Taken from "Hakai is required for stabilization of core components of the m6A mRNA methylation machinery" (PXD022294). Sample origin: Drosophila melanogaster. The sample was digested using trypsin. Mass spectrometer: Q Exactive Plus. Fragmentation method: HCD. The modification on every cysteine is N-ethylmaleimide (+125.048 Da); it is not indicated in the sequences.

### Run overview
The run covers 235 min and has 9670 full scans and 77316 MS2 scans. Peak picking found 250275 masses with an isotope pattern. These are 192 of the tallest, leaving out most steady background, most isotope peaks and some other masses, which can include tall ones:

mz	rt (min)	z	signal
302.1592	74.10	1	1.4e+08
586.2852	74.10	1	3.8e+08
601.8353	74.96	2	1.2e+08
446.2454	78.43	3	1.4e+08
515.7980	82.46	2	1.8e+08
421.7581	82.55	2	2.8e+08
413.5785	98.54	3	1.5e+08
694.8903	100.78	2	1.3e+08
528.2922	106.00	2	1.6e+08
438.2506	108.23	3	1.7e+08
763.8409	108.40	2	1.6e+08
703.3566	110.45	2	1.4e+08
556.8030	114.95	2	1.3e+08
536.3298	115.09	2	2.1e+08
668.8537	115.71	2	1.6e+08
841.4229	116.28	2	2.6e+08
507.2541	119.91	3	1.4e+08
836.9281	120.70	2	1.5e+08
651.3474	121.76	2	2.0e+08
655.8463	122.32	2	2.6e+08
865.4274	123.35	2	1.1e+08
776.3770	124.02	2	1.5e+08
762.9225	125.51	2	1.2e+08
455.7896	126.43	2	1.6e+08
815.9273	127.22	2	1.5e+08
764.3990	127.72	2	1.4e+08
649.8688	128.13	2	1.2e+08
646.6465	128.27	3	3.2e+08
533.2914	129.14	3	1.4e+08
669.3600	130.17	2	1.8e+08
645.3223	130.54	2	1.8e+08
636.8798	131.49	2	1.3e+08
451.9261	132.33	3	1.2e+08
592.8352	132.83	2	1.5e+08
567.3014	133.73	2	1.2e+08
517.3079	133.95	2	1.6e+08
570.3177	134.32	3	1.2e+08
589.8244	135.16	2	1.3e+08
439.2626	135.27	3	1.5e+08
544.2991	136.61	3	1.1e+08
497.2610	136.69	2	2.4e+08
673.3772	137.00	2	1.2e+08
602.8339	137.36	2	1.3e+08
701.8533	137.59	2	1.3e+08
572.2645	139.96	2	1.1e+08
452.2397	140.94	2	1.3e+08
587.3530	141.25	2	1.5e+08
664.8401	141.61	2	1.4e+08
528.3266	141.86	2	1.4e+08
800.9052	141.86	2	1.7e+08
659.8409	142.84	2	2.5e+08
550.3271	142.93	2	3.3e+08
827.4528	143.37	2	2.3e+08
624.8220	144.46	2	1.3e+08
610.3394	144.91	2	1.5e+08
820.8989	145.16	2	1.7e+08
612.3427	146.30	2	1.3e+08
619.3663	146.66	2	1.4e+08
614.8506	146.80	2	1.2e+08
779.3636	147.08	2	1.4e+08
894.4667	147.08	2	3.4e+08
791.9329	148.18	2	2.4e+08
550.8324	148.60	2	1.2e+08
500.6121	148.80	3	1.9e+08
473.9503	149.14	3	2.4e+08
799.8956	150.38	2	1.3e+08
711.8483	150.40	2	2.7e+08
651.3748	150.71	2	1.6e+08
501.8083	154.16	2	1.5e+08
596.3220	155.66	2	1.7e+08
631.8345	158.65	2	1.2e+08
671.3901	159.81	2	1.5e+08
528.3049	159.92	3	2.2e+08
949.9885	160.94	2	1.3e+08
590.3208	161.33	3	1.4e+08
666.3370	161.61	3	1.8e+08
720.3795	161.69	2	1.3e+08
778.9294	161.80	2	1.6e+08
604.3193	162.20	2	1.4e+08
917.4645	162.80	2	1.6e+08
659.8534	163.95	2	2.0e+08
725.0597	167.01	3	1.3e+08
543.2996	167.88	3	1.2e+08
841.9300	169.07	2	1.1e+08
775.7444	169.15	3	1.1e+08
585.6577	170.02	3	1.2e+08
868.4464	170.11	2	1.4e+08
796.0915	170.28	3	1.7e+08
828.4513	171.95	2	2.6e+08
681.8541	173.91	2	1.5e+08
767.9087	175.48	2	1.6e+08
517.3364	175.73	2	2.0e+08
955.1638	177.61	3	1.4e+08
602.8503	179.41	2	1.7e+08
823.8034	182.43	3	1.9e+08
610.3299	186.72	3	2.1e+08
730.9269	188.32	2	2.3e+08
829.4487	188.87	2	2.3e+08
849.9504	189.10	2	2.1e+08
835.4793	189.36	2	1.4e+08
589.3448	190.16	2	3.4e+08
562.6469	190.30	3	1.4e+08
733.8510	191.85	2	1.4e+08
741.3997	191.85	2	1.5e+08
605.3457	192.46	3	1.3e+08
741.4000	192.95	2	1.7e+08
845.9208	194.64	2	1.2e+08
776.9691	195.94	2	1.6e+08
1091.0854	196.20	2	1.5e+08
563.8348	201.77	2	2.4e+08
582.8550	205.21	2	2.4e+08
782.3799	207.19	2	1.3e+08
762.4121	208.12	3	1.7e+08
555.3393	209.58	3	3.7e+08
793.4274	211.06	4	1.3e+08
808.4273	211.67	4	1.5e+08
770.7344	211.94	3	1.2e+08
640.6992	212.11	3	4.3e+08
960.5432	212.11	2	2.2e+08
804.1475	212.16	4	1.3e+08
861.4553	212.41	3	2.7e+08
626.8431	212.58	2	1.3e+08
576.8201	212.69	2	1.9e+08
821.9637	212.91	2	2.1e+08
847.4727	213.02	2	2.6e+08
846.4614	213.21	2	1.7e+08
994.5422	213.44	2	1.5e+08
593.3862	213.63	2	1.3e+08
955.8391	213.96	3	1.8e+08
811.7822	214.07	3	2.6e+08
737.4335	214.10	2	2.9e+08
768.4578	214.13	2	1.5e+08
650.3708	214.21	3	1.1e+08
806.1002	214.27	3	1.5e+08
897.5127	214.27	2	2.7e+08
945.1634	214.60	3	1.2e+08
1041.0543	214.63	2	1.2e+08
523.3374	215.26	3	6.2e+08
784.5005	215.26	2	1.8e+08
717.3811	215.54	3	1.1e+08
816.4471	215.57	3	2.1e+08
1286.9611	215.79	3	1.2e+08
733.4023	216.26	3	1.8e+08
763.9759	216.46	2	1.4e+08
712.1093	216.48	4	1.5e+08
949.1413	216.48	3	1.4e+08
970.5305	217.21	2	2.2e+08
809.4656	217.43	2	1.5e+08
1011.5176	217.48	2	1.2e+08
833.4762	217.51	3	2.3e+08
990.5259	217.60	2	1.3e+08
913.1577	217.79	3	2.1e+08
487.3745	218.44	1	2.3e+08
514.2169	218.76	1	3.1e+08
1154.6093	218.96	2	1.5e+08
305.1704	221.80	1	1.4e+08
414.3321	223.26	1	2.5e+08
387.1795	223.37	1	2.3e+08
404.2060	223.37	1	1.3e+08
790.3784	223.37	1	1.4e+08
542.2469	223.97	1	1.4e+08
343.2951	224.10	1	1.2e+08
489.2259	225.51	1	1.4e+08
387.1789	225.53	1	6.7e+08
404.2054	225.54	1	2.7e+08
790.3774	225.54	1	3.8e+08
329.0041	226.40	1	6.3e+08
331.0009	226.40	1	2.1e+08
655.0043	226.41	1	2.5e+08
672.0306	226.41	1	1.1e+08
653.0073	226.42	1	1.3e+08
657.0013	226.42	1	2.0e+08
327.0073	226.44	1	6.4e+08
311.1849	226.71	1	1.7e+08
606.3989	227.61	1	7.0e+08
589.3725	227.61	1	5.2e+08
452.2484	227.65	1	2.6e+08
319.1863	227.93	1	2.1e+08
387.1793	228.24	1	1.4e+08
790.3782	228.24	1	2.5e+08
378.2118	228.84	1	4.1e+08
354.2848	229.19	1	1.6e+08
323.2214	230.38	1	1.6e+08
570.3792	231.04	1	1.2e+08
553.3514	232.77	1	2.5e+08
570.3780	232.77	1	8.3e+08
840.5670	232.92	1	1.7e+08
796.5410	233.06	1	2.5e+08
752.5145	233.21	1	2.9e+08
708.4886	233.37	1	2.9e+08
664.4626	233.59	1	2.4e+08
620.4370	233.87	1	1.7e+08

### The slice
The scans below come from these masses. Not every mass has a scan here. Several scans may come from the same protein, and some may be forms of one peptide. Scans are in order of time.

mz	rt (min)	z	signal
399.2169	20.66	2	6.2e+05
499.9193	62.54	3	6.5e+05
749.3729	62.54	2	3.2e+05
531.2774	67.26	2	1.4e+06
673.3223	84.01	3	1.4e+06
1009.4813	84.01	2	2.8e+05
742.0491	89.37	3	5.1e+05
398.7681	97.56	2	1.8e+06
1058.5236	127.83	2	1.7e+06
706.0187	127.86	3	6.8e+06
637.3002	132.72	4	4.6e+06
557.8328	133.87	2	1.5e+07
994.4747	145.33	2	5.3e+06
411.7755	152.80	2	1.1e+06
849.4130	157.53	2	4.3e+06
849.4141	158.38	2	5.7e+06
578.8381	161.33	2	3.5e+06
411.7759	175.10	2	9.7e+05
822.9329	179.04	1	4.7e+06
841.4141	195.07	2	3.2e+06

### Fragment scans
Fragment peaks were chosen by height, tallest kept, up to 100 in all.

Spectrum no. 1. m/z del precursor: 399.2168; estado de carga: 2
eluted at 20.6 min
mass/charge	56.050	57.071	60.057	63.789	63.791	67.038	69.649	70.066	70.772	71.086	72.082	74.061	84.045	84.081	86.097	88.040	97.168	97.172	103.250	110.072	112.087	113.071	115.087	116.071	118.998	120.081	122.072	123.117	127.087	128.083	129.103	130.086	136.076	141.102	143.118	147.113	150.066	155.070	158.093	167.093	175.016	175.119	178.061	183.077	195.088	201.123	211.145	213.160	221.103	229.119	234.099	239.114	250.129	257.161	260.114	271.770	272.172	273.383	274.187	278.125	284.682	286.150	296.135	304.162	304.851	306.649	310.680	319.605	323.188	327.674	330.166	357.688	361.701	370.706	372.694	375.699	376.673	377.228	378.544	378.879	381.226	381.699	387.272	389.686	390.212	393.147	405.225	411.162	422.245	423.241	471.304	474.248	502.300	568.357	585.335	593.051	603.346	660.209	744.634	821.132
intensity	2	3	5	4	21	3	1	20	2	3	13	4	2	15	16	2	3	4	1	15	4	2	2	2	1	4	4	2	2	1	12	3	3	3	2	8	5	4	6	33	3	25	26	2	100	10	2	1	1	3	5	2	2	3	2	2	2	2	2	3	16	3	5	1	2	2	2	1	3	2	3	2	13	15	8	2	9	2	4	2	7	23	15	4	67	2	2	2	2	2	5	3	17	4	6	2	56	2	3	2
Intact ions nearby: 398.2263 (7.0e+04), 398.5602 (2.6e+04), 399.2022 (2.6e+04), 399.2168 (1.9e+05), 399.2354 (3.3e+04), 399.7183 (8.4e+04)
Leading candidate: GHTDLVR - uncertain; GHTDIVR - uncertain
Leucine and isoleucine cannot be told apart here.
Source protein: Ribosome biogenesis protein BOP1 homolog (CG5033, Q7K0Y1)
Peak identities (first sequence): 175.12 y1, 274.19 y2, 387.27 y3, 502.30 y4, 603.35 y5, 370.71 y6++, 195.09 b2, 296.14 b3, 411.16 b4, 158.09 y1-NH3, 257.16 y2-NH3, 585.34 y5-H2O, 361.70 y6-H2O++, 278.13 b3-H2O, 393.15 b4-H2O, 167.09 a2, 390.21 precursor-H2O++, 201.12 int(DL-CO), 213.16 int(LV), 221.10 int(HT-H2O), 229.12 int(DL), 239.11 int(HT), 330.17 int(TDL), 72.08 imm V, 74.06 imm T, 86.10 imm L/I, 88.04 imm D, 110.07 imm H, 112.09 imm R-NH3

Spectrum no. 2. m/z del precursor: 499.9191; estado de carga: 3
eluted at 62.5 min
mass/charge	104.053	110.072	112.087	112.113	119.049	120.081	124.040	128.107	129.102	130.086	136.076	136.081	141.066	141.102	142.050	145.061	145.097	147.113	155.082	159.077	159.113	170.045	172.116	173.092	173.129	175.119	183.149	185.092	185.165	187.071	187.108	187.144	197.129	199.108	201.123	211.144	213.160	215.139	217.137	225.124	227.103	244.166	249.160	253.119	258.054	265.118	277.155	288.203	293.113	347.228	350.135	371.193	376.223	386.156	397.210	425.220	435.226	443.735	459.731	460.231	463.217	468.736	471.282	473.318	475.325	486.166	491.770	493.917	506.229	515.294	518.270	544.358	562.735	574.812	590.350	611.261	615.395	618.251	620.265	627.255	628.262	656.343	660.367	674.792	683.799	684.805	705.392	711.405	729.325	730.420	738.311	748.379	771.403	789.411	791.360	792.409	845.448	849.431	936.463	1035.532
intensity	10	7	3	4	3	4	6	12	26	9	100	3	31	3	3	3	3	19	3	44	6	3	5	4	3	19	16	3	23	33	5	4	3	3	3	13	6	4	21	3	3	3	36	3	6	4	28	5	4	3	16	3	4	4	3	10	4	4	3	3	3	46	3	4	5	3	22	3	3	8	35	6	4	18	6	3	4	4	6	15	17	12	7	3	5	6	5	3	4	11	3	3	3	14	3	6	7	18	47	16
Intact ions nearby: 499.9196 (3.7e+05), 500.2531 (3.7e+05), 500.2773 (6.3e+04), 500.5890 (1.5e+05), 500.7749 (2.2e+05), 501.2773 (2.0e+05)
Leading candidate: GEYLVSGSDDKTVK - secure
Source protein: Ribosome biogenesis protein BOP1 homolog (CG5033, Q7K0Y1)
Peak identities: 147.11 y1, 347.23 y3, 475.33 y4, 590.35 y5, 792.41 y7, 849.43 y8, 425.22 y8++, 936.46 y9, 468.74 y9++, 1035.53 y10, 518.27 y10++, 574.81 y11++, 656.34 y12++, 187.07 b2, 350.14 b3, 463.22 b4, 129.10 y1-H2O, 130.09 y1-NH3, 459.73 y9-H2O++, 159.08 a2, 435.23 a4, 493.92 precursor-H2O+++, 145.06 int(SG), 159.11 int(VS-CO), 173.13 int(TV-CO), 185.17 int(LV-CO), 187.11 int(VS), 201.12 int(TV), 213.16 int(LV), 249.16 int(YL-CO), 265.12 int(EY-CO), 277.16 int(YL), 293.11 int(EY), 376.22 int(YLV), 136.08 imm Y, 460.23 y9-H2O++ isotope

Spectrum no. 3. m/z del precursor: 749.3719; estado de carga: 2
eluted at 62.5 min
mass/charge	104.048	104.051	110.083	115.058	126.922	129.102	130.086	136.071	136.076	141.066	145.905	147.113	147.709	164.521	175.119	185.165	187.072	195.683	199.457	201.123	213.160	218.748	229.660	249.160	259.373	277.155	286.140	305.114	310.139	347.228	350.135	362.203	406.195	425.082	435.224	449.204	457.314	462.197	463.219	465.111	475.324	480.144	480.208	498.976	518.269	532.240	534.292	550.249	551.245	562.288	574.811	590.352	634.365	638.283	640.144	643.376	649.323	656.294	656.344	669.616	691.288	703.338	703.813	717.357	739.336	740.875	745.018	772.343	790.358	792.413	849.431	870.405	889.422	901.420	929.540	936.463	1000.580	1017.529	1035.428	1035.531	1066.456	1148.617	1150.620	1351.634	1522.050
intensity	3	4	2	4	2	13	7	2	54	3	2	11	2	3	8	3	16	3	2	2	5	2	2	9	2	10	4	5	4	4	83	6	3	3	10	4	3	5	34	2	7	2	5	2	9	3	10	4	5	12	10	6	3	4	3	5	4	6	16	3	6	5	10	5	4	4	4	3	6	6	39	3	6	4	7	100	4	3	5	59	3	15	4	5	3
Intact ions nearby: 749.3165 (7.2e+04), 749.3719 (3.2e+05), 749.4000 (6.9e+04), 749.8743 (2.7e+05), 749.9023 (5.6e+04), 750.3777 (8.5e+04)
The same neutral mass as scan 2, in a different charge state and at about the same time. Shared peaks include that scan's y5, y7, y8, y9, y10, y10++, y11++ and y12++.
Leading candidate: GEYLVSGSDDKTVK - secure
Source protein: Ribosome biogenesis protein BOP1 homolog (CG5033, Q7K0Y1)
Peak identities: 147.11 y1, 347.23 y3, 475.32 y4, 590.35 y5, 792.41 y7, 849.43 y8, 936.46 y9, 1035.53 y10, 518.27 y10++, 1148.62 y11, 574.81 y11++, 656.34 y12++, 187.07 b2, 350.14 b3, 463.22 b4, 562.29 b5, 649.32 b6, 1351.63 b13, 129.10 y1-H2O, 130.09 y1-NH3, 457.31 y4-H2O, 1017.53 y10-H2O, 435.22 a4, 534.29 a5, 185.17 int(LV-CO), 201.12 int(TV), 213.16 int(LV), 249.16 int(YL-CO), 277.16 int(YL), 406.20 int(EYL), 136.08 imm Y

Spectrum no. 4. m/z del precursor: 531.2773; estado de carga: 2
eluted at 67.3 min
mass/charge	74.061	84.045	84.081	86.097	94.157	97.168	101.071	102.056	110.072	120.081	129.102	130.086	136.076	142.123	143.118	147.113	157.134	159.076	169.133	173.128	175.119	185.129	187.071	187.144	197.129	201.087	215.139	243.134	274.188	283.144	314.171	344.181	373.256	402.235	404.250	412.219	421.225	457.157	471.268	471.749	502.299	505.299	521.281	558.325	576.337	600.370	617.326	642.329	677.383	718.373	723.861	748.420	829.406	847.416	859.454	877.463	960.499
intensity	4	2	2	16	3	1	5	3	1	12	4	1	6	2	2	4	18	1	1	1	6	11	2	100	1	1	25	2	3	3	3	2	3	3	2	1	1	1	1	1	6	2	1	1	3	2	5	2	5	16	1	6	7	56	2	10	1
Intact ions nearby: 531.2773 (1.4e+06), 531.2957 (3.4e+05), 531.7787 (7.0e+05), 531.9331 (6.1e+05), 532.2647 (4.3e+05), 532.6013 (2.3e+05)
Leading candidate: TIETDEVVR - secure
Source protein: Ribosome biogenesis protein BOP1 homolog (CG5033, Q7K0Y1)
Peak identities: 175.12 y1, 274.19 y2, 373.26 y3, 502.30 y4, 617.33 y5, 718.37 y6, 847.42 y7, 960.50 y8, 215.14 b2, 344.18 b3, 829.41 y7-H2O, 471.75 y8-H2O++, 197.13 b2-H2O, 74.06 a1, 187.14 a2, 243.13 int(IE), 84.05 imm E-H2O, 86.10 imm L/I, 102.06 imm E
Likely co-fragmented peptide: ALEATATGSLK, charge 2, m/z 531.30; its peaks: 147.11 y1, 185.13 b2, 314.17 b3, 404.25 y4, 505.30 y5, 576.34 y6, 677.38 y7, 748.42 y8, 877.46 y9

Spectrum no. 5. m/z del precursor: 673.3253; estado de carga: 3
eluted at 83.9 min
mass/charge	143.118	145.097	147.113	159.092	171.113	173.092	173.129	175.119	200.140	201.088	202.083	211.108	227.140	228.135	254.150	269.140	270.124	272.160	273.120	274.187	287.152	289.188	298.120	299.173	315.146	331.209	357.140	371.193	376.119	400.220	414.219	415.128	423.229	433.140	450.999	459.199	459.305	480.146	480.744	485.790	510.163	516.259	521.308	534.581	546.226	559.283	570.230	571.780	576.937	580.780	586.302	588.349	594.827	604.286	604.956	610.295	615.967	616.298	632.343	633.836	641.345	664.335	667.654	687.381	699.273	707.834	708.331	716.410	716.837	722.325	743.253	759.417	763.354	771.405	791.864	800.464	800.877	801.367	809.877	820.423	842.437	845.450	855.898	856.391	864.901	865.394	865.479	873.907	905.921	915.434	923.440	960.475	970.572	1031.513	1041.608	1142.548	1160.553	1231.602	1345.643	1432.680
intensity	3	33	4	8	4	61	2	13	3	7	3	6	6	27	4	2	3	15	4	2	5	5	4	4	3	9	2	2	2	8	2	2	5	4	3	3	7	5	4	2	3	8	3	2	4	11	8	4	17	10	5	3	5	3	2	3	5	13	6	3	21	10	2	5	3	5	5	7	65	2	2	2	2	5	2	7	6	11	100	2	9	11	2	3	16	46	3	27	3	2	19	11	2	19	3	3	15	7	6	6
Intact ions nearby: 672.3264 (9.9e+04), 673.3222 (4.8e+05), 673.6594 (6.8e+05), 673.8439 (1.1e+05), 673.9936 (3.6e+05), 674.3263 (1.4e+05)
Leading candidate: TAVQWSNAEADEQEKGVR - secure
Source protein: Ribosome biogenesis protein BOP1 homolog (CG5033, Q7K0Y1)
Peak identities: 175.12 y1, 274.19 y2, 331.21 y3, 459.31 y4, 588.35 y5, 716.41 y6, 845.45 y7, 423.23 y7++, 960.48 y8, 480.74 y8++, 1031.51 y9, 516.26 y9++, 1160.55 y10, 580.78 y10++, 1231.60 y11, 616.30 y11++, 1345.64 y12, 1432.68 y13, 716.84 y13++, 809.88 y14++, 873.91 y15++, 923.44 y16++, 615.97 y16+++, 173.09 b2, 272.16 b3, 400.22 b4, 586.30 b5, 414.22 y7-H2O++, 1142.55 y10-H2O, 571.78 y10-H2O++, 707.83 y13-H2O++, 708.33 y13-NH3++, 800.88 y14-H2O++, 801.37 y14-NH3++, 864.90 y15-H2O++, 865.39 y15-NH3++, 254.15 b3-H2O, 145.10 a2, 667.65 precursor-NH3+++, 143.12 int(AV-CO), 171.11 int(AV), 200.14 int(VQ-CO), 201.09 int(AE), 202.08 int(SN), 228.14 int(VQ), 273.12 int(SNA), 287.15 int(QW-CO), 299.17 int(AVQ), 315.15 int(QW), 459.20 int(WSNA), 159.09 imm W

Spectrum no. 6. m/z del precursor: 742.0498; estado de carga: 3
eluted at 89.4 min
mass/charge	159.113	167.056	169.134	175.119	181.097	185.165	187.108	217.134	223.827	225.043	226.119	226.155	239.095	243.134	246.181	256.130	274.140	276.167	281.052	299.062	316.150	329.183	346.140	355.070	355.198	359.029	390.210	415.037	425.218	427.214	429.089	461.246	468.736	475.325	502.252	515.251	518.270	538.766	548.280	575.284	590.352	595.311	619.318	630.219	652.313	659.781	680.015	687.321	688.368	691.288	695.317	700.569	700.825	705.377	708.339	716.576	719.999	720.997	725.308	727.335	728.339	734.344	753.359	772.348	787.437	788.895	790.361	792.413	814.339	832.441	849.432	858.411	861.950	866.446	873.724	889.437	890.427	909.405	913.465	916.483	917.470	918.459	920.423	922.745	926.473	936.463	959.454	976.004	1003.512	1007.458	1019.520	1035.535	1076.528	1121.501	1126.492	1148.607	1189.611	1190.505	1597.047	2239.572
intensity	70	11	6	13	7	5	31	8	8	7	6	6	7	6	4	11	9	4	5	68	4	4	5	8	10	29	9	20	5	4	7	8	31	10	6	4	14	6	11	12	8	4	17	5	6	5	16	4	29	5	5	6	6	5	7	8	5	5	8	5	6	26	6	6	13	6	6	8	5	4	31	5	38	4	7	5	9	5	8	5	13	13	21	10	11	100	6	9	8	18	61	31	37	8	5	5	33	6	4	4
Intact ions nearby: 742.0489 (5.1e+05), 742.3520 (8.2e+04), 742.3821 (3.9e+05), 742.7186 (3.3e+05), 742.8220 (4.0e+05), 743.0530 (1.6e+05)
Compared with scan 2, the neutral mass is about 726.39 Da heavier. Recurring here: scan 2's y5, y7, y8, y8++, y9, y9++, y10 and y10++. Shifted by that mass, divided by the ion's charge: scan 2's b2 to 913.47 (b9 here), b3 to 1076.53 (b10 here), b4 to 1189.61 (b11 here), y12++ to 1019.52 (y19++ here).
Leading candidate: SVSVEPKGEYLVSGSDDKTVK - secure
Source protein: Ribosome biogenesis protein BOP1 homolog (CG5033, Q7K0Y1)
Peak identities: 246.18 y2, 475.33 y4, 590.35 y5, 705.38 y6, 792.41 y7, 849.43 y8, 425.22 y8++, 936.46 y9, 468.74 y9++, 1035.54 y10, 518.27 y10++, 1148.61 y11, 861.95 y16++, 926.47 y17++, 976.00 y18++, 1019.52 y19++, 680.02 y19+++, 187.11 b2, 274.14 b3, 502.25 b5, 913.47 b9, 1076.53 b10, 538.77 b10++, 1189.61 b11, 595.31 b11++, 918.46 y9-H2O, 917.47 y17-H2O++, 256.13 b3-H2O, 355.20 b4-H2O, 159.11 a2, 226.16 int(PK), 316.15 int(SVE), 575.28 int(PKGEY), 688.37 int(PKGEYL)

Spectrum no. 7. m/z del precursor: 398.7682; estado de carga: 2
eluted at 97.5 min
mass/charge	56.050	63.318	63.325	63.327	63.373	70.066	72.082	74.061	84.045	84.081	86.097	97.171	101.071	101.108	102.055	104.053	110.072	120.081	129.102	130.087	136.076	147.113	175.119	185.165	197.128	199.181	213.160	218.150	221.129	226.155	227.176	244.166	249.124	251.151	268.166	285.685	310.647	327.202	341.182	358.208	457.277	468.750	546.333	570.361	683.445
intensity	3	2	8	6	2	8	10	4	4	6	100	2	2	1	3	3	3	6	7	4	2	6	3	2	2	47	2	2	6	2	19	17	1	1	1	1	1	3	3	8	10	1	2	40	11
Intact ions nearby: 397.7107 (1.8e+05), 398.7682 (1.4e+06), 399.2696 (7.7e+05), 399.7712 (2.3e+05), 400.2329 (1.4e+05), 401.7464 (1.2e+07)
Leading candidate: LLLVNPK - secure
Source protein: Ribosome biogenesis protein BOP1 homolog (CG5033, Q7K0Y1)
Peak identities: 147.11 y1, 244.17 y2, 358.21 y3, 457.28 y4, 570.36 y5, 285.69 y5++, 683.45 y6, 227.18 b2, 129.10 y1-H2O, 130.09 y1-NH3, 226.16 y2-H2O, 341.18 y3-NH3, 199.18 a2, 185.17 int(LV-CO), 213.16 int(LV), 327.20 int(LVN), 70.07 imm P, 72.08 imm V, 84.08 imm K-NH3, 86.10 imm L/I, 101.11 imm K

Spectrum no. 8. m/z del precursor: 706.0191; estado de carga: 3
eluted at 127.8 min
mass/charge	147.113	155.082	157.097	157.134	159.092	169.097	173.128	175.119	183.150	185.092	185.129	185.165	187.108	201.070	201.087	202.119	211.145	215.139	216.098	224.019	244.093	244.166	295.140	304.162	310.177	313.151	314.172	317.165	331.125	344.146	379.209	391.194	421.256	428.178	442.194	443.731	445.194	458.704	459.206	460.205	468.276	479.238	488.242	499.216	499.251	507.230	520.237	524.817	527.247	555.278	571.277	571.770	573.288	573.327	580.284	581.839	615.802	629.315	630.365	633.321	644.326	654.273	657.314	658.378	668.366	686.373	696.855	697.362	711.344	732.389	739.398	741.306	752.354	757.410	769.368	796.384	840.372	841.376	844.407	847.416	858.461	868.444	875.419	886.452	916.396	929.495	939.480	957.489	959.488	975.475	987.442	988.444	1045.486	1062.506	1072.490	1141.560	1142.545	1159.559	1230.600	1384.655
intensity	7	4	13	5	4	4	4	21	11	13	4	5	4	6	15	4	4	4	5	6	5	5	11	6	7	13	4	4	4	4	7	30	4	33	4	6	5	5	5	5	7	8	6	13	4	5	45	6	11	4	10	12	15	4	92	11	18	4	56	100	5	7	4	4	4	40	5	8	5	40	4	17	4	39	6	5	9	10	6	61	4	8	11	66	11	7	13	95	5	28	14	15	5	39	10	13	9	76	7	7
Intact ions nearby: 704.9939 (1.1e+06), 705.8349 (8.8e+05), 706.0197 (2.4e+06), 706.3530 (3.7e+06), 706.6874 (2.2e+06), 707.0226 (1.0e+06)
Leading candidate: KTDDLLAEAPSQDVIESER - secure
Source protein: Ribosome biogenesis protein BOP1 homolog (CG5033, Q7K0Y1)
Peak identities: 175.12 y1, 304.16 y2, 391.19 y3, 520.24 y4, 633.32 y5, 317.17 y5++, 732.39 y6, 847.42 y7, 975.48 y8, 488.24 y8++, 1062.51 y9, 1159.56 y10, 580.28 y10++, 1230.60 y11, 615.80 y11++, 460.21 b4, 573.29 b5, 686.37 b6, 757.41 b7, 379.21 b7++, 886.45 b8, 443.73 b8++, 957.49 b9, 1384.66 b13, 479.24 y8-H2O++, 1045.49 y9-NH3, 571.28 y10-H2O++, 571.77 y10-NH3++, 442.19 b4-H2O, 555.28 b5-H2O, 668.37 b6-H2O, 739.40 b7-H2O, 868.44 b8-H2O, 939.48 b9-H2O, 658.38 a6, 858.46 a8, 929.50 a9, 157.10 int(PS-CO), 157.13 int(LA-CO), 169.10 int(AP), 185.09 int(PS), 185.13 int(LA), 201.09 int(AE), 216.10 int(SQ), 244.09 int(QD), 295.14 int(PSQ-H2O), 313.15 int(PSQ), 314.17 int(LAE), 331.13 int(SQD), 344.15 int(DDL), 428.18 int(PSQD), 445.19 int(TDDL), 459.21 int(IESE), 527.25 int(PSQDV)

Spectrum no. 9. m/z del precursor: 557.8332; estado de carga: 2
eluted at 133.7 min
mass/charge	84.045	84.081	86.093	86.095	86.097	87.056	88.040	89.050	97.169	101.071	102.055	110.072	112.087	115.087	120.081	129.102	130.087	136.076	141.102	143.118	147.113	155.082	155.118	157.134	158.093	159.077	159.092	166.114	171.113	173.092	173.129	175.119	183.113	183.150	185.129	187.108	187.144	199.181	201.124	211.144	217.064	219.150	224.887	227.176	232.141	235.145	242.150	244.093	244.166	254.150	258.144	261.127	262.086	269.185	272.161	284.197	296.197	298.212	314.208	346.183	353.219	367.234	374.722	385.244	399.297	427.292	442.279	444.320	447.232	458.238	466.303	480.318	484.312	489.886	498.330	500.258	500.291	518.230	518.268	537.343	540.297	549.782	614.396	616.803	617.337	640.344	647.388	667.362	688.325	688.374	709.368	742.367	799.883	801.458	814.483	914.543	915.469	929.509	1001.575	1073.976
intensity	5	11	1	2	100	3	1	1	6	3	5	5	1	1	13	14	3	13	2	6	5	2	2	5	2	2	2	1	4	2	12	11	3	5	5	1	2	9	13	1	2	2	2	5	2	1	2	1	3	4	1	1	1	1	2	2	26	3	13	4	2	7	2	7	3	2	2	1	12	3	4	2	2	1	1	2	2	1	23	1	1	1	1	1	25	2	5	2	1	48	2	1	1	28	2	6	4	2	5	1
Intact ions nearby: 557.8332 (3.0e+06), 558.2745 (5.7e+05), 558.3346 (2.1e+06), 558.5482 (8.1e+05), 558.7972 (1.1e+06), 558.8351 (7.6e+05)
Leading candidate: LSIIAVATGNR - secure
Source protein: Ribosome biogenesis protein BOP1 homolog (CG5033, Q7K0Y1)
Peak identities: 175.12 y1, 346.18 y3, 447.23 y4, 518.27 y5, 617.34 y6, 688.37 y7, 801.46 y8, 914.54 y9, 1001.58 y10, 201.12 b2, 314.21 b3, 427.29 b4, 498.33 b5, 158.09 y1-NH3, 500.26 y5-H2O, 183.11 b2-H2O, 296.20 b3-H2O, 480.32 b5-H2O, 173.13 a2, 399.30 a4, 143.12 int(AV-CO), 155.08 int(AT-H2O), 157.13 int(IA-CO), 159.08 int(TG), 171.11 int(AV), 173.09 int(AT), 185.13 int(IA), 199.18 int(II-CO), 227.18 int(II), 242.15 int(AVA), 254.15 int(VAT-H2O), 272.16 int(VAT), 284.20 int(IAV), 298.21 int(IIA), 385.24 int(SIIA), 86.10 imm L/I, 87.06 imm N, 112.09 imm R-NH3

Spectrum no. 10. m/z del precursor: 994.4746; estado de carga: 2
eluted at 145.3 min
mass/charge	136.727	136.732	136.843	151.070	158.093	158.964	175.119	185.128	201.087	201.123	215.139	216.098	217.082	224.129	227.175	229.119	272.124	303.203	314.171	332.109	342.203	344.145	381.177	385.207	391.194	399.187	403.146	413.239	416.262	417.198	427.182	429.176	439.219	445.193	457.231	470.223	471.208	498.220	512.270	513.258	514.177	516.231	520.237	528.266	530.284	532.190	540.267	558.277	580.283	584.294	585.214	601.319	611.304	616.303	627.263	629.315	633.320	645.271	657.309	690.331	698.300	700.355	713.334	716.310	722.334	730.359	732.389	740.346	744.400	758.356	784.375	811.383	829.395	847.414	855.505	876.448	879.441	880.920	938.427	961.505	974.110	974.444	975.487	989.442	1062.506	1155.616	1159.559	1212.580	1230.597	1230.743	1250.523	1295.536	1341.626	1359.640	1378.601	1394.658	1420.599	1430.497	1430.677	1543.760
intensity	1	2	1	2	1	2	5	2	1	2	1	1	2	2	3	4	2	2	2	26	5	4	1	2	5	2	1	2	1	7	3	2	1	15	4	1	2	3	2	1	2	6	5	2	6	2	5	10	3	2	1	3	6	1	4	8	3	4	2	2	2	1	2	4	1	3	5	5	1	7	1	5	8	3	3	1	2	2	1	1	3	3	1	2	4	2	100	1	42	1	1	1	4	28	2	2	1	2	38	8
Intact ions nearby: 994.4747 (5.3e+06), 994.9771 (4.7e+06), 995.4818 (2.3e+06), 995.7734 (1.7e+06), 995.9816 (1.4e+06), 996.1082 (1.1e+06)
Against scan 8, this peptide measures about 128.10 Da lighter. Shared peaks include scan 8's y4, y5, y6, y7, y9, y10, y10++ and y11. Shifted by that mass: that scan's b4 to 332.11 (b3 here), b5 to 445.19 (b4 here), b6 to 558.28 (b5 here), b7 to 629.32 (b6 here), b8 to 758.36 (b7 here).
Leading candidate: TDDLLAEAPSQDVIESER - secure
Source protein: Ribosome biogenesis protein BOP1 homolog (CG5033, Q7K0Y1)
Peak identities: 175.12 y1, 391.19 y3, 520.24 y4, 633.32 y5, 732.39 y6, 847.41 y7, 1062.51 y9, 1159.56 y10, 580.28 y10++, 1230.60 y11, 1359.64 y12, 1430.68 y13, 1543.76 y14, 217.08 b2, 332.11 b3, 445.19 b4, 558.28 b5, 629.32 b6, 758.36 b7, 829.40 b8, 158.09 y1-NH3, 1212.58 y11-H2O, 1341.63 y12-H2O, 427.18 b4-H2O, 540.27 b5-H2O, 611.30 b6-H2O, 740.35 b7-H2O, 811.38 b8-H2O, 417.20 a4, 530.28 a5, 601.32 a6, 730.36 a7, 185.13 int(LA), 201.09 int(AE), 201.12 int(DL-CO), 216.10 int(SQ), 227.18 int(LL), 229.12 int(DL), 272.12 int(AEA), 314.17 int(LAE), 342.20 int(DLL), 344.15 int(DDL), 385.21 int(LAEA), 413.24 int(DLLA), 457.23 int(DDLL)

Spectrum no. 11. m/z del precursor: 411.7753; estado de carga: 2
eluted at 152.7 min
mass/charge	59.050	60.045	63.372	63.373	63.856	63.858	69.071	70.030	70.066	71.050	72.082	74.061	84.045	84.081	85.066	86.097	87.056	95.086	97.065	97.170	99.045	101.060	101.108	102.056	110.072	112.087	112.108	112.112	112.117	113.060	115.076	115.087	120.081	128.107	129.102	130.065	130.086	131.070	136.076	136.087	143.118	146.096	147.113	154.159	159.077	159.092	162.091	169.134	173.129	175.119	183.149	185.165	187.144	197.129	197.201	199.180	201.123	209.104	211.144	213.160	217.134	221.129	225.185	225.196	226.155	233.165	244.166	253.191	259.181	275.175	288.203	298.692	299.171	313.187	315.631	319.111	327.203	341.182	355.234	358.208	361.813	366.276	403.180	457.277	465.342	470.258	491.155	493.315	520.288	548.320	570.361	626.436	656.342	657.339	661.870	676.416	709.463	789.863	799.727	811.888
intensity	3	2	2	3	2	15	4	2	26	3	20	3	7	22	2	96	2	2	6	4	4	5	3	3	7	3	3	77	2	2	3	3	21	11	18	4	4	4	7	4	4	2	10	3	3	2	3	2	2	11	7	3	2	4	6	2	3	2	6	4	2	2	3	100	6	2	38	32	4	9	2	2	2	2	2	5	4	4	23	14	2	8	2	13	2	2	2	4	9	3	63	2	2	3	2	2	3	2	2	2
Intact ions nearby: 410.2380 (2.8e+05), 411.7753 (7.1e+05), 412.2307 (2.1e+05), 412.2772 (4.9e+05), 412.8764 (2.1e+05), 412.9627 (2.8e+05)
Leading candidate: unknown

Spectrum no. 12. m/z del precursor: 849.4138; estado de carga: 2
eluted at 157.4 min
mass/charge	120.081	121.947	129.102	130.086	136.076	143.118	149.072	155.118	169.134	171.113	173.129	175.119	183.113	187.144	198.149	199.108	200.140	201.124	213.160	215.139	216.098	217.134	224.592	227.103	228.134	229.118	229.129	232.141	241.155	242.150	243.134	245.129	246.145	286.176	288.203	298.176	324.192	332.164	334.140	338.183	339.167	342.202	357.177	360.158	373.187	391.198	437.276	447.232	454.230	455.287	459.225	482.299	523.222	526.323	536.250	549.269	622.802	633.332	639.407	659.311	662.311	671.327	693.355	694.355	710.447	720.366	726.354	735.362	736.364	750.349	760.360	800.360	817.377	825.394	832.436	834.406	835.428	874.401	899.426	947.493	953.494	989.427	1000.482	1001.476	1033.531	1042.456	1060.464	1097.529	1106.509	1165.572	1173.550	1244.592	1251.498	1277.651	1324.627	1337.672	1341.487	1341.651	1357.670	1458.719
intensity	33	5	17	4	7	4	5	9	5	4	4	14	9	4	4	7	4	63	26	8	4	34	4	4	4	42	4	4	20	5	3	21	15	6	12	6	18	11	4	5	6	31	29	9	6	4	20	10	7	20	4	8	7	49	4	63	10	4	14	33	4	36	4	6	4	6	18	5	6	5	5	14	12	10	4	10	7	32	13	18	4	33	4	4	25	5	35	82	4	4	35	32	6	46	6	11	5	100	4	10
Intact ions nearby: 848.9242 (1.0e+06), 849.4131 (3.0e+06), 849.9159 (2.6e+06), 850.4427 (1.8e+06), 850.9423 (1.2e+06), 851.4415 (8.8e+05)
Leading candidate: DLQPFPTVESM[Oxidation]VYR - secure
Source protein: Ribosome biogenesis protein BOP1 homolog (CG5033, Q7K0Y1)
Peak identities: 175.12 y1, 338.18 y2, 800.36 y6, 899.43 y7, 1000.48 y8, 1097.53 y9, 549.27 y9++, 1244.59 y10, 622.80 y10++, 1341.65 y11, 735.36 y12++, 229.12 b2, 357.18 b3, 454.23 b4, 736.36 y6-CH4SO, 835.43 y7-CH4SO, 1033.53 y9-CH4SO, 1277.65 y11-CH4SO, 1324.63 y11-NH3, 726.35 y12-H2O++, 339.17 b3-H2O, 201.12 a2, 171.11 int(PT-CO), 199.11 int(PT), 217.13 int(PF-CO), 242.15 int(LQ), 245.13 int(PF), 298.18 int(PTV), 373.19 int(QPF), 120.08 imm F, 136.08 imm Y

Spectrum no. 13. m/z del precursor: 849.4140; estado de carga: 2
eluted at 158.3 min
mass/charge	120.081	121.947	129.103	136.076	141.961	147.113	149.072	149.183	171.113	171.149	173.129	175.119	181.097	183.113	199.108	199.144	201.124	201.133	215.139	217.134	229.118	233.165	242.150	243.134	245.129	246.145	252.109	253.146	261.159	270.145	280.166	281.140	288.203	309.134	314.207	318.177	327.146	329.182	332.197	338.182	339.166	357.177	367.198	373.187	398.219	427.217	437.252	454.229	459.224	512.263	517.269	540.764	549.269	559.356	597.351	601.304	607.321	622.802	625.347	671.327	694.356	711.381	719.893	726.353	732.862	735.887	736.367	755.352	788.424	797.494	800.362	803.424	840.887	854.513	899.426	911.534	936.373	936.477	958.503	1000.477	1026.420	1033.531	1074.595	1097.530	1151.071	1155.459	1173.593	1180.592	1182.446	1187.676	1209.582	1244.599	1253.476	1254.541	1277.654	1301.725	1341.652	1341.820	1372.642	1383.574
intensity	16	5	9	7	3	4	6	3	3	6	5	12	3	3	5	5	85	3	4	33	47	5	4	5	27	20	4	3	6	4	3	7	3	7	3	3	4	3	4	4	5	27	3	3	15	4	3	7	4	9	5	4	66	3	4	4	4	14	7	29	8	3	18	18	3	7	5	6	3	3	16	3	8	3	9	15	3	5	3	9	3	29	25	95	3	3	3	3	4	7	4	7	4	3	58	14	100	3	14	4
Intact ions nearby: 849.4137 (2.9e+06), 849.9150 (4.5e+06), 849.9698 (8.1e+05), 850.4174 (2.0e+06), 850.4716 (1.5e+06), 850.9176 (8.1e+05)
Same precursor as scan 12. Shared peaks include that scan's y6, y7, y8, y9, y9++, y10, y10++ and y11.
Leading candidate: DLQPFPTVESM[Oxidation]VYR - secure
Source protein: Ribosome biogenesis protein BOP1 homolog (CG5033, Q7K0Y1)
Peak identities: 175.12 y1, 338.18 y2, 437.25 y3, 800.36 y6, 899.43 y7, 1000.48 y8, 1097.53 y9, 549.27 y9++, 1244.60 y10, 622.80 y10++, 1341.65 y11, 229.12 b2, 357.18 b3, 454.23 b4, 601.30 b5, 607.32 y5-CH4SO, 736.37 y6-CH4SO, 936.48 y8-CH4SO, 1033.53 y9-CH4SO, 517.27 y9-CH4SO++, 1277.65 y11-CH4SO, 726.35 y12-H2O++, 339.17 b3-H2O, 201.12 a2, 329.18 a3, 171.11 int(PT-CO), 181.10 int(PT-H2O), 199.11 int(PT), 217.13 int(PF-CO), 242.15 int(LQ), 245.13 int(PF), 373.19 int(QPF), 427.22 int(PTVE), 120.08 imm F, 136.08 imm Y
Likely co-fragmented peptide: FLHNIYGGGPEIILR, charge 2, m/z 849.97; its peaks: 261.16 b2, 288.20 y2, 398.22 b3, 512.26 b4, 625.35 b5, 797.49 y7, 854.51 y8, 911.53 y9, 1074.60 y10, 1187.68 y11, 1301.73 y12

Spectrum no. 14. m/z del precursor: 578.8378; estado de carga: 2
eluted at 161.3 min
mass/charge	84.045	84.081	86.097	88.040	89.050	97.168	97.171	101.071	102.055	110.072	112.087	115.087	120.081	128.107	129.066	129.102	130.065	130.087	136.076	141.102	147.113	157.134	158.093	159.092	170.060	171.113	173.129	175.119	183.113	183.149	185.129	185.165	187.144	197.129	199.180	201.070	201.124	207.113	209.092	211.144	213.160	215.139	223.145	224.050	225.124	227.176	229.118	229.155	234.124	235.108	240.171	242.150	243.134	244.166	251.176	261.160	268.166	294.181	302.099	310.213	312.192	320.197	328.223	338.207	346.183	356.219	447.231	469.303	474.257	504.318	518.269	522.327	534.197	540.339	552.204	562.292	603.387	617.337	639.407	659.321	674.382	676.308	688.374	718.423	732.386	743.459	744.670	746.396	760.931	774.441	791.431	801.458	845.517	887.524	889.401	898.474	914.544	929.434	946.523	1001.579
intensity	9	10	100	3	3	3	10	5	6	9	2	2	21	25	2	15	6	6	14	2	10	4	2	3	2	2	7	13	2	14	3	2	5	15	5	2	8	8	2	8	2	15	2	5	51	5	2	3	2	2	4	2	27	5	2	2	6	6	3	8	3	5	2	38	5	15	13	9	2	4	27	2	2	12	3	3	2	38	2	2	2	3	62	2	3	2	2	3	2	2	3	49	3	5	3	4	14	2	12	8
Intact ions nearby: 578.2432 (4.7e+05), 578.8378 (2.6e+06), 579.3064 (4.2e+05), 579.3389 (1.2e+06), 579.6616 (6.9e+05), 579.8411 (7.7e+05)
Relative to scan 9, the neutral mass is about 42.01 Da heavier. Shared peaks include scan 9's y3, y4, y5, y6, y7, y8, y9 and y10. Shifted by that mass: that scan's b2 to 243.13, b3 to 356.22, b4 to 469.30, b5 to 540.34.
Leading candidate: [Acetyl]-LSIIAVATGNR - probable
Source protein: Ribosome biogenesis protein BOP1 homolog (CG5033, Q7K0Y1)
Peak identities: 175.12 y1, 346.18 y3, 447.23 y4, 518.27 y5, 617.34 y6, 688.37 y7, 801.46 y8, 914.54 y9, 1001.58 y10, 243.13 b2, 356.22 b3, 469.30 b4, 540.34 b5, 639.41 b6, 158.09 y1-NH3, 225.12 b2-H2O, 338.21 b3-H2O, 522.33 b5-H2O, 128.11 a1, 215.14 a2, 328.22 a3, 157.13 int(IA-CO), 171.11 int(AV), 173.13 int(SI-CO), 183.11 int(SI-H2O), 185.13 int(IA), 199.18 int(II-CO), 201.12 int(SI), 227.18 int(II), 242.15 int(AVA), 86.10 imm L/I, 112.09 imm R-NH3

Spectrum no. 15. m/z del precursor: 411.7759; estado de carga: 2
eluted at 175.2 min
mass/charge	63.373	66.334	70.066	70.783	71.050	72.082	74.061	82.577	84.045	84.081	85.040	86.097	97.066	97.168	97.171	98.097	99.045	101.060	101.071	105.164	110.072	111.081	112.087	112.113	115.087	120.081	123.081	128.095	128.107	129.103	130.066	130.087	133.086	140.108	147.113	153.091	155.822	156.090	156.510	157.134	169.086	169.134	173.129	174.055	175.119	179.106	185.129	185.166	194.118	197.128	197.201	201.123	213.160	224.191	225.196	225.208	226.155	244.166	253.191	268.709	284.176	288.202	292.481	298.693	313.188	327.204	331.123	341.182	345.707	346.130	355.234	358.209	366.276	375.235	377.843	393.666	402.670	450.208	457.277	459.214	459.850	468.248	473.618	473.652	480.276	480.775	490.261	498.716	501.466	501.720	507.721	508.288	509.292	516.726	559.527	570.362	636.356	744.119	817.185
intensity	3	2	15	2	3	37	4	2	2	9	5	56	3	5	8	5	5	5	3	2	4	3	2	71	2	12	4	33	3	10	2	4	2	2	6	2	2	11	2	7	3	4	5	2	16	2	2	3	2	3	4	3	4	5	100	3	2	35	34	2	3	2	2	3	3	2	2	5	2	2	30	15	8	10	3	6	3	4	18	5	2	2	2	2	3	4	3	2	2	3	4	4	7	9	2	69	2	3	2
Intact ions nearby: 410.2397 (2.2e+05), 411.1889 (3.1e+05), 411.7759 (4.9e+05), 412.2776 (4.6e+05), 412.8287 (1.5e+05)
Relative to scan 7, this peptide measures about 26.02 Da heavier. Shared peaks include scan 7's y1, y2, y3, y4 and y5. Shifted by that mass: that scan's b2 to 253.19.
Leading candidate: [Delta:H(2)C(2)]-LLLVNPK - probable
Source protein: Ribosome biogenesis protein BOP1 homolog (CG5033, Q7K0Y1)
Peak identities: 147.11 y1, 244.17 y2, 358.21 y3, 457.28 y4, 570.36 y5, 140.11 b1, 253.19 b2, 366.28 b3, 129.10 y1-H2O, 130.09 y1-NH3, 226.16 y2-H2O, 341.18 y3-NH3, 112.11 a1, 225.20 a2, 185.17 int(LV-CO), 213.16 int(LV), 327.20 int(LVN), 70.07 imm P, 72.08 imm V, 84.08 imm K-NH3, 86.10 imm L/I

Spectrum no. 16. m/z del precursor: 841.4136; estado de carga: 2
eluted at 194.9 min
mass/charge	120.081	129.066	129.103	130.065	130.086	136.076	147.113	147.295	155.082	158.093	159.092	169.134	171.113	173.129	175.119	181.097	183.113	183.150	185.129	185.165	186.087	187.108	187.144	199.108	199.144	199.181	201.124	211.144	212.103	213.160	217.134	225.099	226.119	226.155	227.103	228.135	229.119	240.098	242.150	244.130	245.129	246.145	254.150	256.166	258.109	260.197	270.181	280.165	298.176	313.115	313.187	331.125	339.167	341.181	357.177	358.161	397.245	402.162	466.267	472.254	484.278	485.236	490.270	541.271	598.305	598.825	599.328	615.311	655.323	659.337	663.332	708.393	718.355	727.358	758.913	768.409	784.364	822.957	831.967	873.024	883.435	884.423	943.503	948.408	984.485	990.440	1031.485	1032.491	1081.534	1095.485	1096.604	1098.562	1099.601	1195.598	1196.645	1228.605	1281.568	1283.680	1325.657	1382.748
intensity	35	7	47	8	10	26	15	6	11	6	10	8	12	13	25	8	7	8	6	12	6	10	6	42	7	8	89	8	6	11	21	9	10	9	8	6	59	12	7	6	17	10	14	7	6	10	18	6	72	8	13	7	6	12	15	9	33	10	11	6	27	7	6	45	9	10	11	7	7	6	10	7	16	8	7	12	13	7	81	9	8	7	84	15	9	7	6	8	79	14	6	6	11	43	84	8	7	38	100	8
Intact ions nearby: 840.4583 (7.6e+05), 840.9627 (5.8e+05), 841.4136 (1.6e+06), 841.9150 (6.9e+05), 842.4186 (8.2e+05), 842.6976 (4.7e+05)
Relative to scan 12, this peptide measures about 16.00 Da lighter. The peaks in common include that scan's b2, b3 and y1. Shifted by that mass, divided by the ion's charge: that scan's y6 to 784.36, y7 to 883.44, y8 to 984.49, y9 to 1081.53, y9++ to 541.27.
Leading candidate: DLQPFPTVESMVYR - secure
Source protein: Ribosome biogenesis protein BOP1 homolog (CG5033, Q7K0Y1)
Peak identities: 175.12 y1, 655.32 y5, 784.36 y6, 883.44 y7, 984.49 y8, 1081.53 y9, 541.27 y9++, 1228.61 y10, 1325.66 y11, 663.33 y11++, 727.36 y12++, 229.12 b2, 357.18 b3, 158.09 y1-NH3, 718.36 y12-H2O++, 339.17 b3-H2O, 201.12 a2, 280.17 int(PTV-H2O), 298.18 int(PTV), 120.08 imm F, 136.08 imm Y

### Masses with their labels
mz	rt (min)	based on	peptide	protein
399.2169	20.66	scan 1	GHTDLVR (I or L uncertain)	CG5033
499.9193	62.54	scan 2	GEYLVSGSDDKTVK	CG5033
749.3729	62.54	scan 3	GEYLVSGSDDKTVK	CG5033
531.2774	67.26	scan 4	TIETDEVVR	CG5033
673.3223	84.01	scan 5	TAVQWSNAEADEQEKGVR	CG5033
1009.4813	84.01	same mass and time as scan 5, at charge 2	TAVQWSNAEADEQEKGVR	CG5033
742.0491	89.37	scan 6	SVSVEPKGEYLVSGSDDKTVK	CG5033
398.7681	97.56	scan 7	LLLVNPK	CG5033
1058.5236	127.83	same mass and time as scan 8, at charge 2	KTDDLLAEAPSQDVIESER	CG5033
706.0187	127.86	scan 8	KTDDLLAEAPSQDVIESER	CG5033
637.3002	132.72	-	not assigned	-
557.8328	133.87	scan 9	LSIIAVATGNR	CG5033
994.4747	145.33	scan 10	TDDLLAEAPSQDVIESER	CG5033
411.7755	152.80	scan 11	not assigned	-
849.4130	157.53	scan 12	DLQPFPTVESM[Oxidation]VYR	CG5033
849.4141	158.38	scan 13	DLQPFPTVESM[Oxidation]VYR	CG5033
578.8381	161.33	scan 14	[Acetyl]-LSIIAVATGNR	CG5033
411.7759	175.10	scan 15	[Delta:H(2)C(2)]-LLLVNPK	CG5033
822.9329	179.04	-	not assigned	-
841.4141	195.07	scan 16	DLQPFPTVESMVYR	CG5033

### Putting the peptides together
- Scans 1, 2, 3, 4, 5, 6, 7, 8, 9, 10, 12, 13, 14, 15 and 16: 10 peptides of Ribosome biogenesis protein BOP1 homolog (CG5033, Q7K0Y1). These scans cover residues 431-472, 484-492, 502-519, 528-546 and 549-566 of its 784 residues.